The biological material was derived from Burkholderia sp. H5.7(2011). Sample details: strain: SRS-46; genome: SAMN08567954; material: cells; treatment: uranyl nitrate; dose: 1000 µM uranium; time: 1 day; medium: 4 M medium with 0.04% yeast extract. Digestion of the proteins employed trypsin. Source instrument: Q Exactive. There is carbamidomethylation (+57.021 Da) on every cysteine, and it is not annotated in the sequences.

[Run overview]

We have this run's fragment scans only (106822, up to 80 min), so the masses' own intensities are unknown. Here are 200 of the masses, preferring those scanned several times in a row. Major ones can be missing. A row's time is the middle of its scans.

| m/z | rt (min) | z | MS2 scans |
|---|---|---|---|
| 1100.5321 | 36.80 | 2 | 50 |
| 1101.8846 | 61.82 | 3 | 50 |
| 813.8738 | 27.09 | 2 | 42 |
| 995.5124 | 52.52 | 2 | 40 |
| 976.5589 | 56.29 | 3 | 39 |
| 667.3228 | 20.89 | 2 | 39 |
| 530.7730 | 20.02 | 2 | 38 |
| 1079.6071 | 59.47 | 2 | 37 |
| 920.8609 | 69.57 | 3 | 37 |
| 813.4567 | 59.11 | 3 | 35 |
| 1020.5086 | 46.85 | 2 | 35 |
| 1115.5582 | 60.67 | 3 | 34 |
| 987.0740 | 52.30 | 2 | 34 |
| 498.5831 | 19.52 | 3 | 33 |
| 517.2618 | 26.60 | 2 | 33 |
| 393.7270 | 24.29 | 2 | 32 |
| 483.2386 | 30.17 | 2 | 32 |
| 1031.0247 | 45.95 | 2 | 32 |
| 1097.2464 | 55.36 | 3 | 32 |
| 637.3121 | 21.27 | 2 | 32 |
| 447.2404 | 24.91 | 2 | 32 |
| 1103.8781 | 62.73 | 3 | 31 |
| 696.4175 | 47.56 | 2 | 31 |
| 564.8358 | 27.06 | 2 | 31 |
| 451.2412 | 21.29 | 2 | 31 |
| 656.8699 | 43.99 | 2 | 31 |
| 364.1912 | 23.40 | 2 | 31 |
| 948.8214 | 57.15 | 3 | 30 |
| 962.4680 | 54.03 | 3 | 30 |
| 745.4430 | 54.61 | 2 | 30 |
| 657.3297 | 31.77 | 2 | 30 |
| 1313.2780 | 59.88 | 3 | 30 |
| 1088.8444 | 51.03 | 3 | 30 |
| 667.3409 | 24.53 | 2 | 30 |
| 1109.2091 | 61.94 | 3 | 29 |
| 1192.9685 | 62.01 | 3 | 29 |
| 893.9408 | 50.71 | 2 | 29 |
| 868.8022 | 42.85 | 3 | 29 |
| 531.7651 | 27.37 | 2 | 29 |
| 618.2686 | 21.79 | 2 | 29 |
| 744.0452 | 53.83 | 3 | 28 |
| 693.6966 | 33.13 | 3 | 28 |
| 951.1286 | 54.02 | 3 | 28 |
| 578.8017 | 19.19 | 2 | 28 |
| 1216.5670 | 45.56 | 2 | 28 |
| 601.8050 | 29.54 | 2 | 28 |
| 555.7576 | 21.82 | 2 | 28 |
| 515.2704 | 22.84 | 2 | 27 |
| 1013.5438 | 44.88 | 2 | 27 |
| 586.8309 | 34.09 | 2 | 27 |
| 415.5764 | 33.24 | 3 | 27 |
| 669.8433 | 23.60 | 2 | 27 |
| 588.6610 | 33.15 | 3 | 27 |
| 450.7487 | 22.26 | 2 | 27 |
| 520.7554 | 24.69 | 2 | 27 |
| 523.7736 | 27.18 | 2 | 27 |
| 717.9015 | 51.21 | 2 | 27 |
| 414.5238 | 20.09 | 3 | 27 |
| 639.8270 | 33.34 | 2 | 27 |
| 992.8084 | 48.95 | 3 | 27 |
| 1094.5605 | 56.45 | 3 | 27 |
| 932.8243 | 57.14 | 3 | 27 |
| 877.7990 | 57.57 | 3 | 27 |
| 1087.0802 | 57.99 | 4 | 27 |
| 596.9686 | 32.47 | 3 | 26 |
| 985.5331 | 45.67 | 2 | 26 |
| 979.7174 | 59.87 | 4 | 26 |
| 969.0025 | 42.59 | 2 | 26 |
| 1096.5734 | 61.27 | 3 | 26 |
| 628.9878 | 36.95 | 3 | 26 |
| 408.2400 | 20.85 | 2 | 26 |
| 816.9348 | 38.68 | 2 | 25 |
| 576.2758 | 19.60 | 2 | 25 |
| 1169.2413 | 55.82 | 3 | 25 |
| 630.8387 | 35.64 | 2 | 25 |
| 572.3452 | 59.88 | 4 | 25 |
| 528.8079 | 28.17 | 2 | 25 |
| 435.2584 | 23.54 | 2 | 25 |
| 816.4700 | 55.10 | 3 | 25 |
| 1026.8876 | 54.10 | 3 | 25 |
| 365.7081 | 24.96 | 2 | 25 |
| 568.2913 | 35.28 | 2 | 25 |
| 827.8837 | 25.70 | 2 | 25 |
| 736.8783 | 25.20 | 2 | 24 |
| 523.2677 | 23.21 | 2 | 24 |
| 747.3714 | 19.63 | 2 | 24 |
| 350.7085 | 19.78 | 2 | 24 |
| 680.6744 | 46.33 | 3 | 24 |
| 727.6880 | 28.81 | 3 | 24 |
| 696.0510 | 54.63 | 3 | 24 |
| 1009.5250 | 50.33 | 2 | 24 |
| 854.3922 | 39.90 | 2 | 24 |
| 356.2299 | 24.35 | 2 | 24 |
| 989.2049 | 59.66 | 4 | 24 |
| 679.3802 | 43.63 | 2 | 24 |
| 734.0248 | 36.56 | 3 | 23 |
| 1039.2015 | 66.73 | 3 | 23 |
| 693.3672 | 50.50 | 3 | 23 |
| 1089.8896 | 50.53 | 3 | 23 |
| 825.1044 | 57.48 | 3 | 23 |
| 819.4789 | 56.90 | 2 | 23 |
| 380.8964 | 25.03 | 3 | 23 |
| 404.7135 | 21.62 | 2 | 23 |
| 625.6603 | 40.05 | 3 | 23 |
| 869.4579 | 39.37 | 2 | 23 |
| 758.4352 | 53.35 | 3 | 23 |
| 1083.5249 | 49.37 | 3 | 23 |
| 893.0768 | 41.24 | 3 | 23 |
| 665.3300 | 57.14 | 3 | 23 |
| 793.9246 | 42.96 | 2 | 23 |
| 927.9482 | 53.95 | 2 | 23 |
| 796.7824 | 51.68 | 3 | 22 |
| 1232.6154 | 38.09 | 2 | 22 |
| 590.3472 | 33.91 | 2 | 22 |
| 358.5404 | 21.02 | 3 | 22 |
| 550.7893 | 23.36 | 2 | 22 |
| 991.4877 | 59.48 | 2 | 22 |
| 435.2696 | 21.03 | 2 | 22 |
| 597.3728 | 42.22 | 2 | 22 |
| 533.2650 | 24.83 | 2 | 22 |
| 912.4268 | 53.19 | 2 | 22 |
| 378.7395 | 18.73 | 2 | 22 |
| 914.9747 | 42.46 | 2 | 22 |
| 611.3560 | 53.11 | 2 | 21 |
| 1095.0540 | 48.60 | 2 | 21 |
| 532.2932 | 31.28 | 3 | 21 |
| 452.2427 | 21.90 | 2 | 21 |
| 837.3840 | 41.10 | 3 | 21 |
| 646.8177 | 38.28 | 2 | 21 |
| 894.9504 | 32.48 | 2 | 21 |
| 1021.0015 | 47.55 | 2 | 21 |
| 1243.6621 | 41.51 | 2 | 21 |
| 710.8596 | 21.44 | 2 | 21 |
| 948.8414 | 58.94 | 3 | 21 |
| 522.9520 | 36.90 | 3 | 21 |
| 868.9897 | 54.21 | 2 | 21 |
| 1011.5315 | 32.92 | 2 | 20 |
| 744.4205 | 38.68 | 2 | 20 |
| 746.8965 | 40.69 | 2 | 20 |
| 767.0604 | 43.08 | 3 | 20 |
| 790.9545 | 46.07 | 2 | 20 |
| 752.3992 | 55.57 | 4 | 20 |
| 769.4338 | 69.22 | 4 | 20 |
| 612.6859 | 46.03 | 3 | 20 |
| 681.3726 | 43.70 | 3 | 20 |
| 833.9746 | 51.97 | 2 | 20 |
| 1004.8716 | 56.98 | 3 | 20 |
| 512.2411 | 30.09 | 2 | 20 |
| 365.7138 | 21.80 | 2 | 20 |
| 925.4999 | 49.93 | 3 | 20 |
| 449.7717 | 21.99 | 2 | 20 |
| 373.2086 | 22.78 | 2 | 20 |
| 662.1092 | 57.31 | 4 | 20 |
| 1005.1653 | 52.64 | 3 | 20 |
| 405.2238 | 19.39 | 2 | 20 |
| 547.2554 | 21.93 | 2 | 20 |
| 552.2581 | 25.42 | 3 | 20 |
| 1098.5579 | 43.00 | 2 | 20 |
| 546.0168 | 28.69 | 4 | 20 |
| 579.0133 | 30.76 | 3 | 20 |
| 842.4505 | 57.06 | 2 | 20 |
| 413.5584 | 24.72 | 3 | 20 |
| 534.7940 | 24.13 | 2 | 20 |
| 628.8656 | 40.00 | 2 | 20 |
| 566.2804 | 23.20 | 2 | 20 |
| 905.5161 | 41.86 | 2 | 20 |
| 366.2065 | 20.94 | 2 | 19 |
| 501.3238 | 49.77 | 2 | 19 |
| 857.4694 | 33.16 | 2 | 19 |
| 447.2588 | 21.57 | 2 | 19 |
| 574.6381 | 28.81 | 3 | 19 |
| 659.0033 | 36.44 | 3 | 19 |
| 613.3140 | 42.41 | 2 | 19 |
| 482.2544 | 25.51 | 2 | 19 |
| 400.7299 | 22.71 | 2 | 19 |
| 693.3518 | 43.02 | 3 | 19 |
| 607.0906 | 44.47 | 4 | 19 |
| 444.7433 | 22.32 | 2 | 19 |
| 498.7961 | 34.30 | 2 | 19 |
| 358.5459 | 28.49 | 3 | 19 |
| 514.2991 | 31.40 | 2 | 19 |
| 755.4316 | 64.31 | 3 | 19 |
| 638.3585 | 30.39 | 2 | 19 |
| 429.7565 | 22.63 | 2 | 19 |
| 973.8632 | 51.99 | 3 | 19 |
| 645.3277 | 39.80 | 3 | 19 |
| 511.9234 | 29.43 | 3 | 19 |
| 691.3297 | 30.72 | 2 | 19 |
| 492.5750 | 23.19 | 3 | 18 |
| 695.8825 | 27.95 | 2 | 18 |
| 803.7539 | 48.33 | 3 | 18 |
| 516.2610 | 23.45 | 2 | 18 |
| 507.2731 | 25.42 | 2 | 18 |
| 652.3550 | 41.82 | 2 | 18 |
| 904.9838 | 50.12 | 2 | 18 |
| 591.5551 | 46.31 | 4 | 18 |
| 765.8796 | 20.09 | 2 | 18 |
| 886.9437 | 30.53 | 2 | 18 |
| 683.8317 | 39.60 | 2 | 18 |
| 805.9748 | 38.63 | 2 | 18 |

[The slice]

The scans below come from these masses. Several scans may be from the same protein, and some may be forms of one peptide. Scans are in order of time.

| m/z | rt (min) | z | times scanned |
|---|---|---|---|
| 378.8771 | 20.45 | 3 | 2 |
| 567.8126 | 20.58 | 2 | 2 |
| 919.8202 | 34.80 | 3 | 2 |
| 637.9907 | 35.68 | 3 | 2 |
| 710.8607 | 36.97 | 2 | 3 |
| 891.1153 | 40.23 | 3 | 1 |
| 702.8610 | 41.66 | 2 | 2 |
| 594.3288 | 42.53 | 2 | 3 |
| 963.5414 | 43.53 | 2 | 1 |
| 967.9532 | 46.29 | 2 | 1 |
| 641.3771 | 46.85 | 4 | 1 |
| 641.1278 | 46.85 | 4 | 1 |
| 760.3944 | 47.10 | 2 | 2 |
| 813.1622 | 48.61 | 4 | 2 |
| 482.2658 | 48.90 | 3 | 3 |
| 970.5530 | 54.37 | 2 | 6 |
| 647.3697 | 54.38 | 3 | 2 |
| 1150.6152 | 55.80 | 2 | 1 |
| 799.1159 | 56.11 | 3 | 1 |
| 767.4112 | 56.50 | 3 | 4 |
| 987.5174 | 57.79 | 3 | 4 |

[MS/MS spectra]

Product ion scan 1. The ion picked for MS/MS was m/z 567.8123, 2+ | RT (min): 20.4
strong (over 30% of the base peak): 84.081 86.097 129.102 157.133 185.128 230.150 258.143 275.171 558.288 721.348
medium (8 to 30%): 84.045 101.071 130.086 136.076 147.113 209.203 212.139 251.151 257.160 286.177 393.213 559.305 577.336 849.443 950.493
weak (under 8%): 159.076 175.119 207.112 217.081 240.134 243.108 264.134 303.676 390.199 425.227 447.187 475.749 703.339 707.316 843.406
Fragment annotation:
mz,ion
147.113,y1+ +K
275.171,y2+ +Q
390.199,y3+ +D
558.288,y5+ +PA
721.348,y6+ +Y
849.443,y7+ +K
425.227,y7++
950.493,y8+ +T
475.749,y8++
185.128,b2+ +AL
286.177,b3+ +T
577.336,b5+ +KY
129.102,y1-H2O+
130.086,y1-NH3+
257.160,y2-H2O+
258.143,y2-NH3+
703.339,y6-H2O+
157.133,a2+
559.305,prec-NH3++
212.139,int TK-H2O
230.150,int TK
393.213,int TKY
447.187,int YPAD
84.045,imm. Q-NH3
84.081,imm. K-NH3
86.097,imm. L/I
101.071,imm. Q
136.076,imm. Y
Top hit: ALTKYPADQK
Certainty: 0.99
Source protein: NADH-quinone oxidoreductase, E subunit (nuoE, A0AA88Z4X1, Burkholderia cepacia)

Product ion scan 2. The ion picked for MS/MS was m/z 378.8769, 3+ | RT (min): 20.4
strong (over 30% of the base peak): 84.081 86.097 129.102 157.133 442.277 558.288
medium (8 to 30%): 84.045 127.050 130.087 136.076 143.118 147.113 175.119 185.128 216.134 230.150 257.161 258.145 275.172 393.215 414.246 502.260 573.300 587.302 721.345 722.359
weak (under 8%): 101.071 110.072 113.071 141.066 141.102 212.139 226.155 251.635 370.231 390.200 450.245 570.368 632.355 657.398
Same neutral mass as scan 1, at another charge and at about the same time. Recurring here: scan 1's b2+, y1+, y2+, y3+, y5+ and y6+.
Fragment annotation:
mz,ion
147.113,y1+ +K
275.172,y2+ +Q
390.200,y3+ +D
558.288,y5+ +PA
721.345,y6+ +Y
185.128,b2+ +AL
129.102,y1-H2O+
130.087,y1-NH3+
257.161,y2-H2O+
258.145,y2-NH3+
157.133,a2+
212.139,int TK-H2O
230.150,int TK
393.215,int TKY
84.045,imm. Q-NH3
84.081,imm. K-NH3
86.097,imm. L/I
101.071,imm. Q
136.076,imm. Y
Top hit: ALTKYPADQK
Certainty: 0.99
Source protein: NADH-quinone oxidoreductase, E subunit (nuoE, A0AA88Z4X1, Burkholderia cepacia)

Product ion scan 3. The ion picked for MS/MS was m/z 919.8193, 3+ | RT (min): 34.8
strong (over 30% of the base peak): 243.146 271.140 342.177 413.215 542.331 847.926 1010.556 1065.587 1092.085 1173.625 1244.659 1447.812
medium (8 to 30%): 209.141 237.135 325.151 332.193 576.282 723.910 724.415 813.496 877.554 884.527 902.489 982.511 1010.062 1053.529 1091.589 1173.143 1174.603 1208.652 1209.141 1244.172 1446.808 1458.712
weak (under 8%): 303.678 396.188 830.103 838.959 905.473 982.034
Fragment annotation: no ion series assigned
Top hit: not identified

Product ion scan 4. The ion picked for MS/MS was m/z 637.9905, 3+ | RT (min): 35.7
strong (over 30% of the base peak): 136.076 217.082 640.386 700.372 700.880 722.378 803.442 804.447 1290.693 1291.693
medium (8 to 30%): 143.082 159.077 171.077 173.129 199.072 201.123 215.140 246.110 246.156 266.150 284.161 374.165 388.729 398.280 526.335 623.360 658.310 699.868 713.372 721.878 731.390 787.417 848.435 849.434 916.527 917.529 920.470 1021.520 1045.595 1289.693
Fragment annotation: no ion series assigned
Top hit: none found

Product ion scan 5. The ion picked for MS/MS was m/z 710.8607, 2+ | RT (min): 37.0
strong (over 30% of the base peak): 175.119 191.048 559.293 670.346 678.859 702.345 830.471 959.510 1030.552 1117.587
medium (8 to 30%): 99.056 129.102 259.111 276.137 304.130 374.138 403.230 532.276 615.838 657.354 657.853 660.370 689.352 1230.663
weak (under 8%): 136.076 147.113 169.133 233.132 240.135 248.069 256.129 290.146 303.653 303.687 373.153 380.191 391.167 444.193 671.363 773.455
Fragment annotation:
mz,ion
175.119,y1+ +R
290.146,y2+ +D
403.230,y3+ +I
532.276,y4+ +E
660.370,y5+ +K
773.455,y6+ +L
830.471,y7+ +G
959.510,y8+ +E
1030.552,y9+ +A
1117.587,y10+ +S
559.293,y10++
1230.663,y11+ +I
615.838,y11++
191.048,b1+ +[Carbamyl]-M[Oxidation]
304.130,b2+ +I
391.167,b3+ +S
240.135,b2-CH4SO+
373.153,b3-H2O+
444.193,b4-H2O+
276.137,a2+
678.859,prec-CH4SO++
702.345,prec-NH3++
Top hit: [Carbamyl]-M[Oxidation]ISAEGLKEIDR
Certainty: 0.90
Source protein: NADH-quinone oxidoreductase, E subunit (nuoE, A0AA88Z4X1, Burkholderia cepacia)

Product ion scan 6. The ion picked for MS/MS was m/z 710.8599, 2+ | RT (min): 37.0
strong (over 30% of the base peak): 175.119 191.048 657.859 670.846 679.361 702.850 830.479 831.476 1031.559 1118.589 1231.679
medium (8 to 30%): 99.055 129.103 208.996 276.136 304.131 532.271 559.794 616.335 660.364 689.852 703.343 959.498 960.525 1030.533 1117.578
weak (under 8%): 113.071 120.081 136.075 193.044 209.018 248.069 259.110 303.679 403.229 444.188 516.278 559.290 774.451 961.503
Same precursor as scan 5 and at about the same time. Recurring here: scan 5's y3+, y4+, y5+, y7+, y8+, y9+, y10+ and y10++.
Fragment annotation:
mz,ion
175.119,y1+ +R
403.229,y3+ +ID
532.271,y4+ +E
660.364,y5+ +K
830.479,y7+ +GL
959.498,y8+ +E
1030.533,y9+ +A
1117.578,y10+ +S
559.290,y10++
191.048,b1+ +[Carbamyl]-M[Oxidation]
304.131,b2+ +I
444.188,b4-H2O+
276.136,a2+
831.476,y7+ isotope
Top hit: [Carbamyl]-M[Oxidation]ISAEGLKEIDR
Certainty: 0.90
Source protein: NADH-quinone oxidoreductase, E subunit (nuoE, A0AA88Z4X1, Burkholderia cepacia)

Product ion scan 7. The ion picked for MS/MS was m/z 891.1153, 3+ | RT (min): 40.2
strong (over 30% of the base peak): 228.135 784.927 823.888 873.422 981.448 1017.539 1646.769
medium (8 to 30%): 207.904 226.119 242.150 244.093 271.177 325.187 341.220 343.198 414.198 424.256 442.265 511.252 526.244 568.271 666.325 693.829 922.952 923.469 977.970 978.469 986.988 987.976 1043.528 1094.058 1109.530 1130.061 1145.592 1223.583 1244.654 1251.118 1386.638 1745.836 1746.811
Fragment annotation:
mz,ion
526.244,y4+
981.448,y8+
1109.530,y9+ +K
1223.583,y10+ +N
1386.638,y11+ +Y
693.829,y11++
1646.769,y13+ +PY
823.888,y13++
1745.836,y14+ +V
873.422,y14++
922.952,y15++ +V
986.988,y16++ +Q
1043.528,y17++ +L
1094.058,y18++ +T
1251.118,y22++
228.135,b3+ +AVG
414.198,b5+ +AD
977.970,y16-H2O++
978.469,y16-NH3++
568.271,b7-H2O+
242.150,int LQ
244.093,int GAD
325.187,int TLQ-H2O
341.220,int LQV
343.198,int TLQ
424.256,int QVVP
442.265,int TLQV
666.325,int PYYNK
Top hit: AVGADATLQVVPYYNKPTQEGMYR
Certainty: 0.99
Source protein: 4-hydroxy-tetrahydrodipicolinate synthase (dapA, A0A119UPL4, Burkholderia ubonensis)

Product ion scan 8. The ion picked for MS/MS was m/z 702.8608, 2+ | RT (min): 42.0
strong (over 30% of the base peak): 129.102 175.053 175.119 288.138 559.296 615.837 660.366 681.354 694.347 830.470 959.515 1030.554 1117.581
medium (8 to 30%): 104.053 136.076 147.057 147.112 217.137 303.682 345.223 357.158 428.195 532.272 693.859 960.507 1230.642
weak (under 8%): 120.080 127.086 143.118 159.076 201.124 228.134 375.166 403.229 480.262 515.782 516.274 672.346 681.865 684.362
Relative to scan 6, the neutral mass is about 16.00 Da lighter. Recurring here: scan 6's y3+, y4+, y5+, y7+, y8+, y9+, y10+ and y10++. Shifted by that mass: that scan's b1+ to 175.053, b2+ to 288.138.
Fragment annotation:
mz,ion
175.119,y1+ +R
403.229,y3+ +ID
532.272,y4+ +E
660.366,y5+ +K
830.470,y7+ +GL
959.515,y8+ +E
480.262,y8++
1030.554,y9+ +A
515.782,y9++
1117.581,y10+ +S
559.296,y10++
615.837,y11++ +I
175.053,b1+ +[Carbamyl]-M
288.138,b2+ +I
375.166,b3+ +S
357.158,b3-H2O+
428.195,b4-H2O+
147.057,a1+
693.859,prec-H2O++
694.347,prec-NH3++
159.076,int SA
201.124,int IS
104.053,imm. M
Top hit: [Carbamyl]-MISAEGLKEIDR
Certainty: 0.90
Source protein: NADH-quinone oxidoreductase, E subunit (nuoE, A0AA88Z4X1, Burkholderia cepacia)

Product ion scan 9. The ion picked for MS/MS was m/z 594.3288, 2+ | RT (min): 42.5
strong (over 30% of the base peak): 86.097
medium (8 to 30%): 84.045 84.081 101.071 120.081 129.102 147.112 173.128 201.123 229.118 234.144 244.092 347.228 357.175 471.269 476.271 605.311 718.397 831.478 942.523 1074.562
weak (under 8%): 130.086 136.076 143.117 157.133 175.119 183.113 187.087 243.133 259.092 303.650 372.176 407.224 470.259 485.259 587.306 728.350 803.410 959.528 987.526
Fragment annotation:
mz,ion
147.112,y1+ +K
234.144,y2+ +S
347.228,y3+ +L
476.271,y4+ +E
605.311,y5+ +E
718.397,y6+ +L
831.478,y7+ +L
959.528,y8+ +Q
1074.562,y9+ +D
229.118,b2+ +ID
357.175,b3+ +Q
470.259,b4+ +L
129.102,y1-H2O+
130.086,y1-NH3+
587.306,y5-H2O+
471.269,y8-H2O++
201.123,a2+
243.133,int LE
244.092,int DQ
259.092,int EE
372.176,int LEE
485.259,int LLEE
84.045,imm. E-H2O
84.081,imm. K-NH3
86.097,imm. L/I
101.071,imm. Q
Top hit: IDQLLEELSK
Certainty: 0.99
Source protein: NADH-quinone oxidoreductase, E subunit (nuoE, A0AA88Z4X1, Burkholderia cepacia)

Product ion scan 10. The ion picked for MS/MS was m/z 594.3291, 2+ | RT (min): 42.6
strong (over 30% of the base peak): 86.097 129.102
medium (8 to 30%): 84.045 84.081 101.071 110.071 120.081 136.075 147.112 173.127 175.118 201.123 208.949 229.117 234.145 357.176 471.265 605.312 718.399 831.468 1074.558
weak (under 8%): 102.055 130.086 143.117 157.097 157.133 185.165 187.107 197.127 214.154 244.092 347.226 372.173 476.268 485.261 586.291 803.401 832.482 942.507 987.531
Same precursor as scan 9 and at about the same time. Shared peaks include scan 9's y1+, y2+, y3+, y4+, y5+, y6+, y7+ and y9+.
Fragment annotation:
mz,ion
147.112,y1+ +K
234.145,y2+ +S
347.226,y3+ +L
476.268,y4+ +E
605.312,y5+ +E
718.399,y6+ +L
831.468,y7+ +L
1074.558,y9+ +DQ
229.117,b2+ +ID
357.176,b3+ +Q
129.102,y1-H2O+
130.086,y1-NH3+
942.507,y8-NH3+
471.265,y8-H2O++
201.123,a2+
244.092,int DQ
372.173,int LEE
485.261,int LLEE
84.045,imm. E-H2O
84.081,imm. K-NH3
86.097,imm. L/I
101.071,imm. Q
102.055,imm. E
Top hit: IDQLLEELSK
Certainty: 0.99
Source protein: NADH-quinone oxidoreductase, E subunit (nuoE, A0AA88Z4X1, Burkholderia cepacia)

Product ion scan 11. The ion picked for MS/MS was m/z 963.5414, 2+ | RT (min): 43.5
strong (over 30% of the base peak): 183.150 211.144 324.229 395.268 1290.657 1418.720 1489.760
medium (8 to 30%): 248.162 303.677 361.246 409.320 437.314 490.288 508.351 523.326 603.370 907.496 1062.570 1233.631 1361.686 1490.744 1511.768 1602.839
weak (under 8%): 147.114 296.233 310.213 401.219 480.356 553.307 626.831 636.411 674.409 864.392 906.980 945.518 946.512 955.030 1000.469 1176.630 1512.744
Fragment annotation:
mz,ion
147.114,y1+ +K
248.162,y2+ +T
361.246,y3+ +L
490.288,y4+ +E
603.370,y5+ +I
674.409,y6+ +A
1062.570,y10+
1176.630,y11+ +N
1233.631,y12+ +G
1290.657,y13+ +G
1361.686,y14+ +A
1418.720,y15+ +G
1489.760,y16+ +A
1602.839,y17+ +I
906.980,y19++ +PI
211.144,b2+ +IP
324.229,b3+ +I
437.314,b4+ +I
508.351,b5+ +A
636.411,b7+ +GA
183.150,a2+
296.233,a3+
409.320,a4+
480.356,a5+
955.030,prec-NH3++
395.268,int PIIA
523.326,int PIIAGA
Top hit: IPIIAGAGGNSTAEAIELTK
Certainty: 0.90
Source protein: 4-hydroxy-tetrahydrodipicolinate synthase (dapA, A0A119UPL4, Burkholderia ubonensis)

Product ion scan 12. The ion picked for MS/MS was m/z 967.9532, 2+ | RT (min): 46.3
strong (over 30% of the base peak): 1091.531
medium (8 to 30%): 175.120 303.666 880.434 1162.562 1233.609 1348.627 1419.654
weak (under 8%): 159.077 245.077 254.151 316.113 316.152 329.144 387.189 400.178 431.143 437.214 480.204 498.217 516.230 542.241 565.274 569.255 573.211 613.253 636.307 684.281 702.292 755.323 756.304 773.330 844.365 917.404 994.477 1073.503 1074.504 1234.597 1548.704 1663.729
Fragment annotation:
mz,ion
175.120,y1+ +R
437.214,y3+ +FD
565.274,y4+ +Q
636.307,y5+ +A
880.434,y7+ +PF
994.477,y8+ +N
1091.531,y9+ +P
1162.562,y10+ +A
1233.609,y11+ +A
1348.627,y12+ +D
1419.654,y13+ +A
1548.704,y14+ +E
1663.729,y15+ +D
159.077,b2+ +AS
387.189,b4+ +LD
516.230,b5+ +E
702.292,b7+ +AD
773.330,b8+ +A
844.365,b9+ +A
1073.503,y9-H2O+
1074.504,y9-NH3+
254.151,b3-H2O+
498.217,b5-H2O+
569.255,b6-H2O+
684.281,b7-H2O+
755.323,b8-H2O+
245.077,int DE
316.113,int DEA
316.152,int SLD
329.144,int ADAA
431.143,int DEAD
Top hit: ASLDEADAAPNPFAQFDR
Certainty: 0.99
Source protein: Pyridoxine/pyridoxamine 5'-phosphate oxidase (pdxH, A0AB74D7E3, Burkholderia ubonensis)

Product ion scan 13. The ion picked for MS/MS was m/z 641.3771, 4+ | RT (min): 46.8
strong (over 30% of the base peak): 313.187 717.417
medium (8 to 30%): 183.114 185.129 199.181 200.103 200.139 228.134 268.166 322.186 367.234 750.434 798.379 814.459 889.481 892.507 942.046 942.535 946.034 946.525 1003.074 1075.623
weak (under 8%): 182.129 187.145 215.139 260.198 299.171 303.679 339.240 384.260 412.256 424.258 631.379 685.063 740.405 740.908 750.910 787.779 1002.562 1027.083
Fragment annotation:
mz,ion
260.198,y2+ +IK
187.145,y3++ +L
814.459,y15++
892.507,y17++ +GV
942.046,y18++ +V
1027.083,y20++ +GI
685.063,y20+++
1075.623,y21++ +P
717.417,y21+++
750.434,y22+++ +V
185.129,b2+ +LA
313.187,b3+ +Q
412.256,b4+ +V
384.260,a4+
200.103,int AQ
200.139,int QV-CO
228.134,int QV
268.166,int PGI
299.171,int AQV
367.234,int VPGI
424.258,int PGIVG
Top hit: LAQVPGIVGVKEATGNIDRAAQLIK picked at isotope +1
Certainty: 0.90
Source protein: 4-hydroxy-tetrahydrodipicolinate synthase (dapA, A0A119UPL4, Burkholderia ubonensis)

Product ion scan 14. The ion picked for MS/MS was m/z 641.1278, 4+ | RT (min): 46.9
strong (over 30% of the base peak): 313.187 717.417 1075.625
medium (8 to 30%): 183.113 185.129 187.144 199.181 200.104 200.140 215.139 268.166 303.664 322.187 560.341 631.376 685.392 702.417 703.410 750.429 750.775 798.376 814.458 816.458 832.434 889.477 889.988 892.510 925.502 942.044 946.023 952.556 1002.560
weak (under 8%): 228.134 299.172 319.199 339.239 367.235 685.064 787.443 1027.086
Fragment annotation:
mz,ion
187.144,y3++ +LIK
814.458,y15++
892.510,y17++ +GV
942.044,y18++ +V
1027.086,y20++ +GI
685.064,y20+++
1075.625,y21++ +P
717.417,y21+++
750.429,y22+++ +V
185.129,b2+ +LA
313.187,b3+ +Q
200.104,int AQ
200.140,int QV-CO
228.134,int QV
268.166,int PGI
299.172,int AQV
367.235,int VPGI
685.392,y20+++ isotope
Top hit: LAQVPGIVGVKEATGNIDRAAQLIK
Certainty: 0.90
Source protein: 4-hydroxy-tetrahydrodipicolinate synthase (dapA, A0A119UPL4, Burkholderia ubonensis)

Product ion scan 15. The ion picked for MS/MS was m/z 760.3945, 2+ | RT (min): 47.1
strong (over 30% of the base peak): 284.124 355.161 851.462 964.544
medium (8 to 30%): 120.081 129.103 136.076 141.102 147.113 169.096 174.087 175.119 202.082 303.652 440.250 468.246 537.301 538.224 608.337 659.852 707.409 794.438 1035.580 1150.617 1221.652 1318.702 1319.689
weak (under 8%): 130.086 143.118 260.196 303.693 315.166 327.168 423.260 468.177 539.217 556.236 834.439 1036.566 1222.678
Fragment annotation:
mz,ion
147.113,y1+ +K
260.196,y2+ +L
423.260,y3+ +Y
537.301,y4+ +N
608.337,y5+ +A
707.409,y6+ +V
794.438,y7+ +S
851.462,y8+ +G
964.544,y9+ +I
1035.580,y10+ +A
1150.617,y11+ +D
1221.652,y12+ +A
1318.702,y13+ +P
659.852,y13++
202.082,b2+ +NS
556.236,b6+
129.103,y1-H2O+
130.086,y1-NH3+
834.439,y8-NH3+
468.177,b5-NH3+
538.224,b6-H2O+
174.087,a2+
141.102,int PA-CO
169.096,int PA
284.124,int PAD
315.166,int GSVA
355.161,int PADA
468.246,int PADAI
136.076,imm. Y
Top hit: NSPADAIGSVANYLK
Certainty: 0.99
Source protein: Lytic murein transglycosylase B (BW685_28705, A0A1R1J4E7, Burkholderia ubonensis)

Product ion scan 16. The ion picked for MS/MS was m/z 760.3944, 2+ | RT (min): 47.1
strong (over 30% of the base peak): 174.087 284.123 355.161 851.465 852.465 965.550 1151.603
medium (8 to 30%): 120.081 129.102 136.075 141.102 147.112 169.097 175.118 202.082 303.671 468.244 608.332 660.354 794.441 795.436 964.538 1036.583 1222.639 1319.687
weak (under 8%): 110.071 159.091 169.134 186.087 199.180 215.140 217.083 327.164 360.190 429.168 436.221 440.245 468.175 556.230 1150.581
Same precursor as scan 15 and at about the same time. The peaks in common include scan 15's b2+, b6+, y1+, y5+, y7+, y8+ and y9+.
Fragment annotation:
mz,ion
147.112,y1+ +K
608.332,y5+
794.441,y7+ +SV
851.465,y8+ +G
964.538,y9+ +I
202.082,b2+ +NS
556.230,b6+
129.102,y1-H2O+
468.175,b5-NH3+
174.087,a2+
284.123,int PAD
355.161,int PADA
468.244,int PADAI
136.075,imm. Y
Top hit: NSPADAIGSVANYLK
Certainty: 0.90
Source protein: Lytic murein transglycosylase B (BW685_28705, A0A1R1J4E7, Burkholderia ubonensis)

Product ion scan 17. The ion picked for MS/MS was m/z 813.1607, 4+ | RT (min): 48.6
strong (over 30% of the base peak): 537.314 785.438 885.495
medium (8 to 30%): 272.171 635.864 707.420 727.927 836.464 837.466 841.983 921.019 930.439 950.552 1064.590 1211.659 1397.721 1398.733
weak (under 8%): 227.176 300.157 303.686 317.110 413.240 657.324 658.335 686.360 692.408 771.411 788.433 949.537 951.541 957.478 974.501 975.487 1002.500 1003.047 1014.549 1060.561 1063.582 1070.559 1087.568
Fragment annotation:
mz,ion
635.864,y13++
692.408,y14++ +L
727.927,y15++ +A
785.438,y16++ +D
841.983,y17++ +L
885.495,y18++ +S
921.019,y19++ +A
930.439,b8+
300.157,int LDA
317.110,int SND
686.360,int PRDAFV
Top hit: EDPRDAFVSNDYASLDALPAGAVVGTSSLRR
Certainty: 0.90
Source protein: Porphobilinogen deaminase (hemC, A0A8I1AW91, Burkholderia cepacia)
Likely interfering peptide: LLGEFNLEGIPPAPR, 2+, precursor 811.95. Ions: b2+ 227.176, y2+ 272.171, b4+ 413.240, y5+ 537.314, y7+ 707.420, y8+ 836.464

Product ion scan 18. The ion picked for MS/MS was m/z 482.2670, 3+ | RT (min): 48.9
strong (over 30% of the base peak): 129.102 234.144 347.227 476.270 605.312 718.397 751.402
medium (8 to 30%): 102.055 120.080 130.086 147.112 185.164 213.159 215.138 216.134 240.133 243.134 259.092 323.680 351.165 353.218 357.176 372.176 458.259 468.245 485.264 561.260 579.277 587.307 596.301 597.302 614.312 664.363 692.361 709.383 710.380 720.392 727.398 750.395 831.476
Relative to scan 10, this peptide measures about 257.14 Da heavier. The peaks in common include that scan's y1+, y2+, y3+, y4+, y5+, y6+ and y7+. Shifted by that mass: scan 10's b3+ to 614.312 (b5+ here).
Fragment annotation:
mz,ion
147.112,y1+ +K
234.144,y2+ +S
347.227,y3+ +L
476.270,y4+ +E
605.312,y5+ +E
718.397,y6+ +L
831.476,y7+ +L
614.312,b5+
727.398,b6+ +L
485.264,b8++ +LE
129.102,y1-H2O+
130.086,y1-NH3+
216.134,y2-H2O+
458.259,y4-H2O+
587.307,y5-H2O+
240.133,b2-H2O+
353.218,b3-H2O+
468.245,b4-H2O+
596.301,b5-H2O+
709.383,b6-H2O+
102.055,a1+
215.138,int LE-CO
243.134,int LE
259.092,int EE
357.176,int IDQ
372.176,int LEE
Top hit: EKIDQLLEELSK
Certainty: 0.99
Source protein: NADH-quinone oxidoreductase, E subunit (nuoE, A0AA88Z4X1, Burkholderia cepacia)

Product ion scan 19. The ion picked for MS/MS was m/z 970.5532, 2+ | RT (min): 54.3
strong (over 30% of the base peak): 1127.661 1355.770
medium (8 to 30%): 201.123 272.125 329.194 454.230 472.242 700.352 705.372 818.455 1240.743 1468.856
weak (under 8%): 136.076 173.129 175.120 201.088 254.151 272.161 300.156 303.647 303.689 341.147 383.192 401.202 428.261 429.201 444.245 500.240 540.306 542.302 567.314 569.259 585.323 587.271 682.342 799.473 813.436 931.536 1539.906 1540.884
Fragment annotation:
mz,ion
175.120,y1+ +R
329.194,y3+ +PG
428.261,y4+ +V
542.302,y5+ +N
705.372,y6+ +Y
818.455,y7+ +L
931.536,y8+ +I
1127.661,y10+ +PV
1240.743,y11+ +L
1355.770,y12+ +D
1468.856,y13+ +I
1539.906,y14+ +A
201.123,b2+ +SI
272.161,b3+ +A
401.202,b4+ +E
472.242,b5+ +A
585.323,b6+ +I
700.352,b7+ +D
813.436,b8+ +L
254.151,b3-H2O+
383.192,b4-H2O+
454.230,b5-H2O+
567.314,b6-H2O+
682.342,b7-H2O+
173.129,a2+
444.245,a5+
201.088,int AE
272.125,int AEA
300.156,int AID
429.201,int EAID
136.076,imm. Y
Top hit: SIAEAIDLPVILYNVPGR
Certainty: 0.99
Source protein: 4-hydroxy-tetrahydrodipicolinate synthase (dapA, A0A119UPL4, Burkholderia ubonensis)

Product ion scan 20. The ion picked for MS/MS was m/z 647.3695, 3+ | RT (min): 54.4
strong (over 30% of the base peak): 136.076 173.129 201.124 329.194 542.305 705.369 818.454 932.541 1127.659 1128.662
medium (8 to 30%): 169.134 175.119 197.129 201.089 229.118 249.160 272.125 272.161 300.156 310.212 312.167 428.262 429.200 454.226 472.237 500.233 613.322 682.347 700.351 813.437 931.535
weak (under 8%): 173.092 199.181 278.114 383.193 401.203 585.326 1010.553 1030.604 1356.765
Same neutral mass as scan 19, at another charge and at about the same time. Recurring here: that scan's y1+, y3+, y4+, y5+, y6+, y7+, y8+ and y10+.
Fragment annotation:
mz,ion
175.119,y1+ +R
329.194,y3+ +PG
428.262,y4+ +V
542.305,y5+ +N
705.369,y6+ +Y
818.454,y7+ +L
931.535,y8+ +I
1030.604,y9+ +V
1127.659,y10+ +P
201.124,b2+ +SI
272.161,b3+ +A
401.203,b4+ +E
472.237,b5+ +A
585.326,b6+ +I
700.351,b7+ +D
813.437,b8+ +L
312.167,y3-NH3+
383.193,b4-H2O+
454.226,b5-H2O+
682.347,b7-H2O+
173.129,a2+
169.134,int PV-CO
173.092,int AE-CO
197.129,int PV
201.089,int AE
229.118,int ID
272.125,int AEA
278.114,int YN
300.156,int AID
310.212,int LPV
429.200,int EAID
136.076,imm. Y
932.541,y8+ isotope
1128.662,y10+ isotope
Top hit: SIAEAIDLPVILYNVPGR
Certainty: 0.99
Source protein: 4-hydroxy-tetrahydrodipicolinate synthase (dapA, A0A119UPL4, Burkholderia ubonensis)

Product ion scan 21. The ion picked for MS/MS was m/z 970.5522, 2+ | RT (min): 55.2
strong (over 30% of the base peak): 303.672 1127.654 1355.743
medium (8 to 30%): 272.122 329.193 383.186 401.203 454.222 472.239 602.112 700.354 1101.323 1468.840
The same precursor as scan 19. The peaks in common include that scan's b4+, b5+, b7+, y3+, y10+ and y13+.
Fragment annotation:
mz,ion
329.193,y3+ +PGR
1127.654,y10+
1468.840,y13+ +IDL
401.203,b4+
472.239,b5+ +A
700.354,b7+ +ID
383.186,b4-H2O+
454.222,b5-H2O+
272.122,int AEA
Top hit: SIAEAIDLPVILYNVPGR
Certainty: 0.90
Source protein: 4-hydroxy-tetrahydrodipicolinate synthase (dapA, A0A119UPL4, Burkholderia ubonensis)

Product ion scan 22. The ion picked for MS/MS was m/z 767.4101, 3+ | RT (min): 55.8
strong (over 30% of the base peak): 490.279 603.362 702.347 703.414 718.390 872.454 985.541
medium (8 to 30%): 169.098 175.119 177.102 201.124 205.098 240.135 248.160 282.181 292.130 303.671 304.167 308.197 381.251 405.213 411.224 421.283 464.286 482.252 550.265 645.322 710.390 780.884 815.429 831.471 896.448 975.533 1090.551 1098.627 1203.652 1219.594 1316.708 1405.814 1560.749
Fragment annotation:
mz,ion
175.119,y1+ +R
490.279,y4+ +PAF
603.362,y5+ +L
718.390,y6+ +D
831.471,y7+ +L
975.533,y9+ +GS
1090.551,y10+ +D
1219.594,y11+ +E
780.884,y14++ +PML
240.135,b3-H2O+
282.181,int IPA
381.251,int PAIV
Top hit: GSIPAIVTPMLEDGSLDLPAFR picked at isotope +1
Certainty: 0.90
Source protein: 4-hydroxy-tetrahydrodipicolinate synthase (dapA, A0A119UPL4, Burkholderia ubonensis)

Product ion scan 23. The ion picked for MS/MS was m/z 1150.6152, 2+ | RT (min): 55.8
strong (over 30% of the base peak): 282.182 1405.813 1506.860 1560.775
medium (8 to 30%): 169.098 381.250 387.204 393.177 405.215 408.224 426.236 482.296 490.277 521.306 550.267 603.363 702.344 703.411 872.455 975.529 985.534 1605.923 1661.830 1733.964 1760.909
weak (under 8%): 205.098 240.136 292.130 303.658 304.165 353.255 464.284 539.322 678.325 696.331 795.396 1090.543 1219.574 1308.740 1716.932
Fragment annotation:
mz,ion
490.277,y4+
603.363,y5+ +L
975.529,y9+
1090.543,y10+ +D
1560.775,y14+
1661.830,y15+ +T
1760.909,y16+ +V
426.236,b5+
539.322,b6+ +I
240.136,b3-H2O+
408.224,b5-H2O+
521.306,b6-H2O+
282.182,int IPA
381.250,int PAIV
482.296,int PAIVT
Top hit: GSIPAIVTPMLEDGSLDLPAFR picked at isotope +1
Certainty: 0.90
Source protein: 4-hydroxy-tetrahydrodipicolinate synthase (dapA, A0A119UPL4, Burkholderia ubonensis)

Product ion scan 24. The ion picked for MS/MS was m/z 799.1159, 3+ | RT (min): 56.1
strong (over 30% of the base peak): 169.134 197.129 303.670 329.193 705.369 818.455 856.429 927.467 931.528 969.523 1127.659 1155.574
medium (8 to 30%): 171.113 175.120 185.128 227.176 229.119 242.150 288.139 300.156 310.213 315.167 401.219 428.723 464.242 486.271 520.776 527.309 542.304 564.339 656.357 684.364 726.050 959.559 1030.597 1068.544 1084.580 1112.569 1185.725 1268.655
Compared with scan 19, the neutral mass is about 455.23 Da heavier. Recurring here: scan 19's y1+, y3+, y5+, y6+, y7+, y8+ and y10+. Moved by the same mass: that scan's b2+ to 656.357 (b5+ here), b4+ to 856.429 (b7+ here), b5+ to 927.467 (b8+ here), b7+ to 1155.574 (b10+ here), b8+ to 1268.655 (b11+ here).
Fragment annotation:
mz,ion
175.120,y1+ +R
329.193,y3+ +PG
542.304,y5+ +NV
705.369,y6+ +Y
818.455,y7+ +L
931.528,y8+ +I
1030.597,y9+ +V
1127.659,y10+ +P
564.339,y10++
656.357,b5+
856.429,b7+ +AE
428.723,b7++
927.467,b8+ +A
464.242,b8++
520.776,b9++ +I
1155.574,b10+ +D
1268.655,b11+ +L
401.219,y7-NH3++
169.134,int PV-CO
185.128,int IA
197.129,int PV
227.176,int IL
229.119,int ID
300.156,int AID
310.213,int LPV
Top hit: HFK[Carbamyl]SIAEAIDLPVILYNVPGR
Certainty: 0.75
Lower-ranked matches: [Carbamyl]-HFKSIAEAIDLPVILYNVPGR (prob. 0.10)
Source protein: 4-hydroxy-tetrahydrodipicolinate synthase (dapA, A0A119UPL4, Burkholderia ubonensis)

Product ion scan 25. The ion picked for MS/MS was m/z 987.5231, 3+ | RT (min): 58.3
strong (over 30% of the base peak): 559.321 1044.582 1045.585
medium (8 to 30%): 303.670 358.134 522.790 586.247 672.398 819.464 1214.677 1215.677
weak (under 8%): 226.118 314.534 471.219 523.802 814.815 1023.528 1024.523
Fragment annotation:
mz,ion
559.321,y5+
672.398,y6+ +L
819.464,y7+ +F
1044.582,y9+ +PQ
522.790,y9++
1214.677,y11+ +GI
358.134,b3+ +DNQ
471.219,b4+ +L
586.247,b5+ +D
226.118,int PQ
1045.585,y9+ isotope
1215.677,y11+ isotope
Top hit: DNQLDPTTVLGSYTGAIGIPQFLPSSIR
Certainty: 0.90
Source protein: Lytic murein transglycosylase B (BW685_28705, A0A1R1J4E7, Burkholderia ubonensis)

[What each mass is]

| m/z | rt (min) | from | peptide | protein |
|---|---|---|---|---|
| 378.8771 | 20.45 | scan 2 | ALTKYPADQK | nuoE |
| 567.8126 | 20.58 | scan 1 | ALTKYPADQK | nuoE |
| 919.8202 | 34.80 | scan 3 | unknown | - |
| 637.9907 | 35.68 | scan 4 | unknown | - |
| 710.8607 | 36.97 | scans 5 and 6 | [Carbamyl]-M[Oxidation]ISAEGLKEIDR | nuoE |
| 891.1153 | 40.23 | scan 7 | AVGADATLQVVPYYNKPTQEGMYR | dapA |
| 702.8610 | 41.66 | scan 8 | [Carbamyl]-MISAEGLKEIDR | nuoE |
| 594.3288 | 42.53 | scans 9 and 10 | IDQLLEELSK | nuoE |
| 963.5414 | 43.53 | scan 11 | IPIIAGAGGNSTAEAIELTK | dapA |
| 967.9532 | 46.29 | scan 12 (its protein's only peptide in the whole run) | ASLDEADAAPNPFAQFDR | pdxH (rests on one peptide) |
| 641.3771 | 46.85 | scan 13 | LAQVPGIVGVKEATGNIDRAAQLIK picked at isotope +1 | dapA |
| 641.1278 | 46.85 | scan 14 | LAQVPGIVGVKEATGNIDRAAQLIK | dapA |
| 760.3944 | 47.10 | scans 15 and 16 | NSPADAIGSVANYLK | Lytic murein transglycosylase B (A0A1R1J4E7) |
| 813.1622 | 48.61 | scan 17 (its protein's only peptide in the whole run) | EDPRDAFVSNDYASLDALPAGAVVGTSSLRR | hemC (rests on one peptide) |
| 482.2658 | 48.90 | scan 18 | EKIDQLLEELSK | nuoE |
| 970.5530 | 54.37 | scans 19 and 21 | SIAEAIDLPVILYNVPGR | dapA |
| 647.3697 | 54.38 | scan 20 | SIAEAIDLPVILYNVPGR | dapA |
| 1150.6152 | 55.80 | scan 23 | GSIPAIVTPMLEDGSLDLPAFR picked at isotope +1 | dapA |
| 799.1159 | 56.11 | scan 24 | HFK[Carbamyl]SIAEAIDLPVILYNVPGR (site uncertain) | dapA |
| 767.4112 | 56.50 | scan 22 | GSIPAIVTPMLEDGSLDLPAFR picked at isotope +1 | dapA |
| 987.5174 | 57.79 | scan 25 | DNQLDPTTVLGSYTGAIGIPQFLPSSIR | Lytic murein transglycosylase B (A0A1R1J4E7) |

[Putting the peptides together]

- Scans 1, 2, 5, 6, 8, 9, 10 and 18: 4 peptides of NADH-quinone oxidoreductase, E subunit (nuoE, A0AA88Z4X1, Burkholderia cepacia). These scans cover residues 1-22 and 150-161 of its 161 residues.
- Scans 7, 11, 13, 14, 19, 20, 21, 22, 23 and 24: 6 peptides of 4-hydroxy-tetrahydrodipicolinate synthase (dapA, A0A119UPL4, Burkholderia ubonensis). These scans cover residues 13-34, 80-99, 103-147 and 160-184 of its 301 residues.
- Scans 15, 16 and 25: 2 peptides of Lytic murein transglycosylase B (BW685_28705, A0A1R1J4E7, Burkholderia ubonensis). These scans cover residues 221-248 and 264-278 of its 407 residues.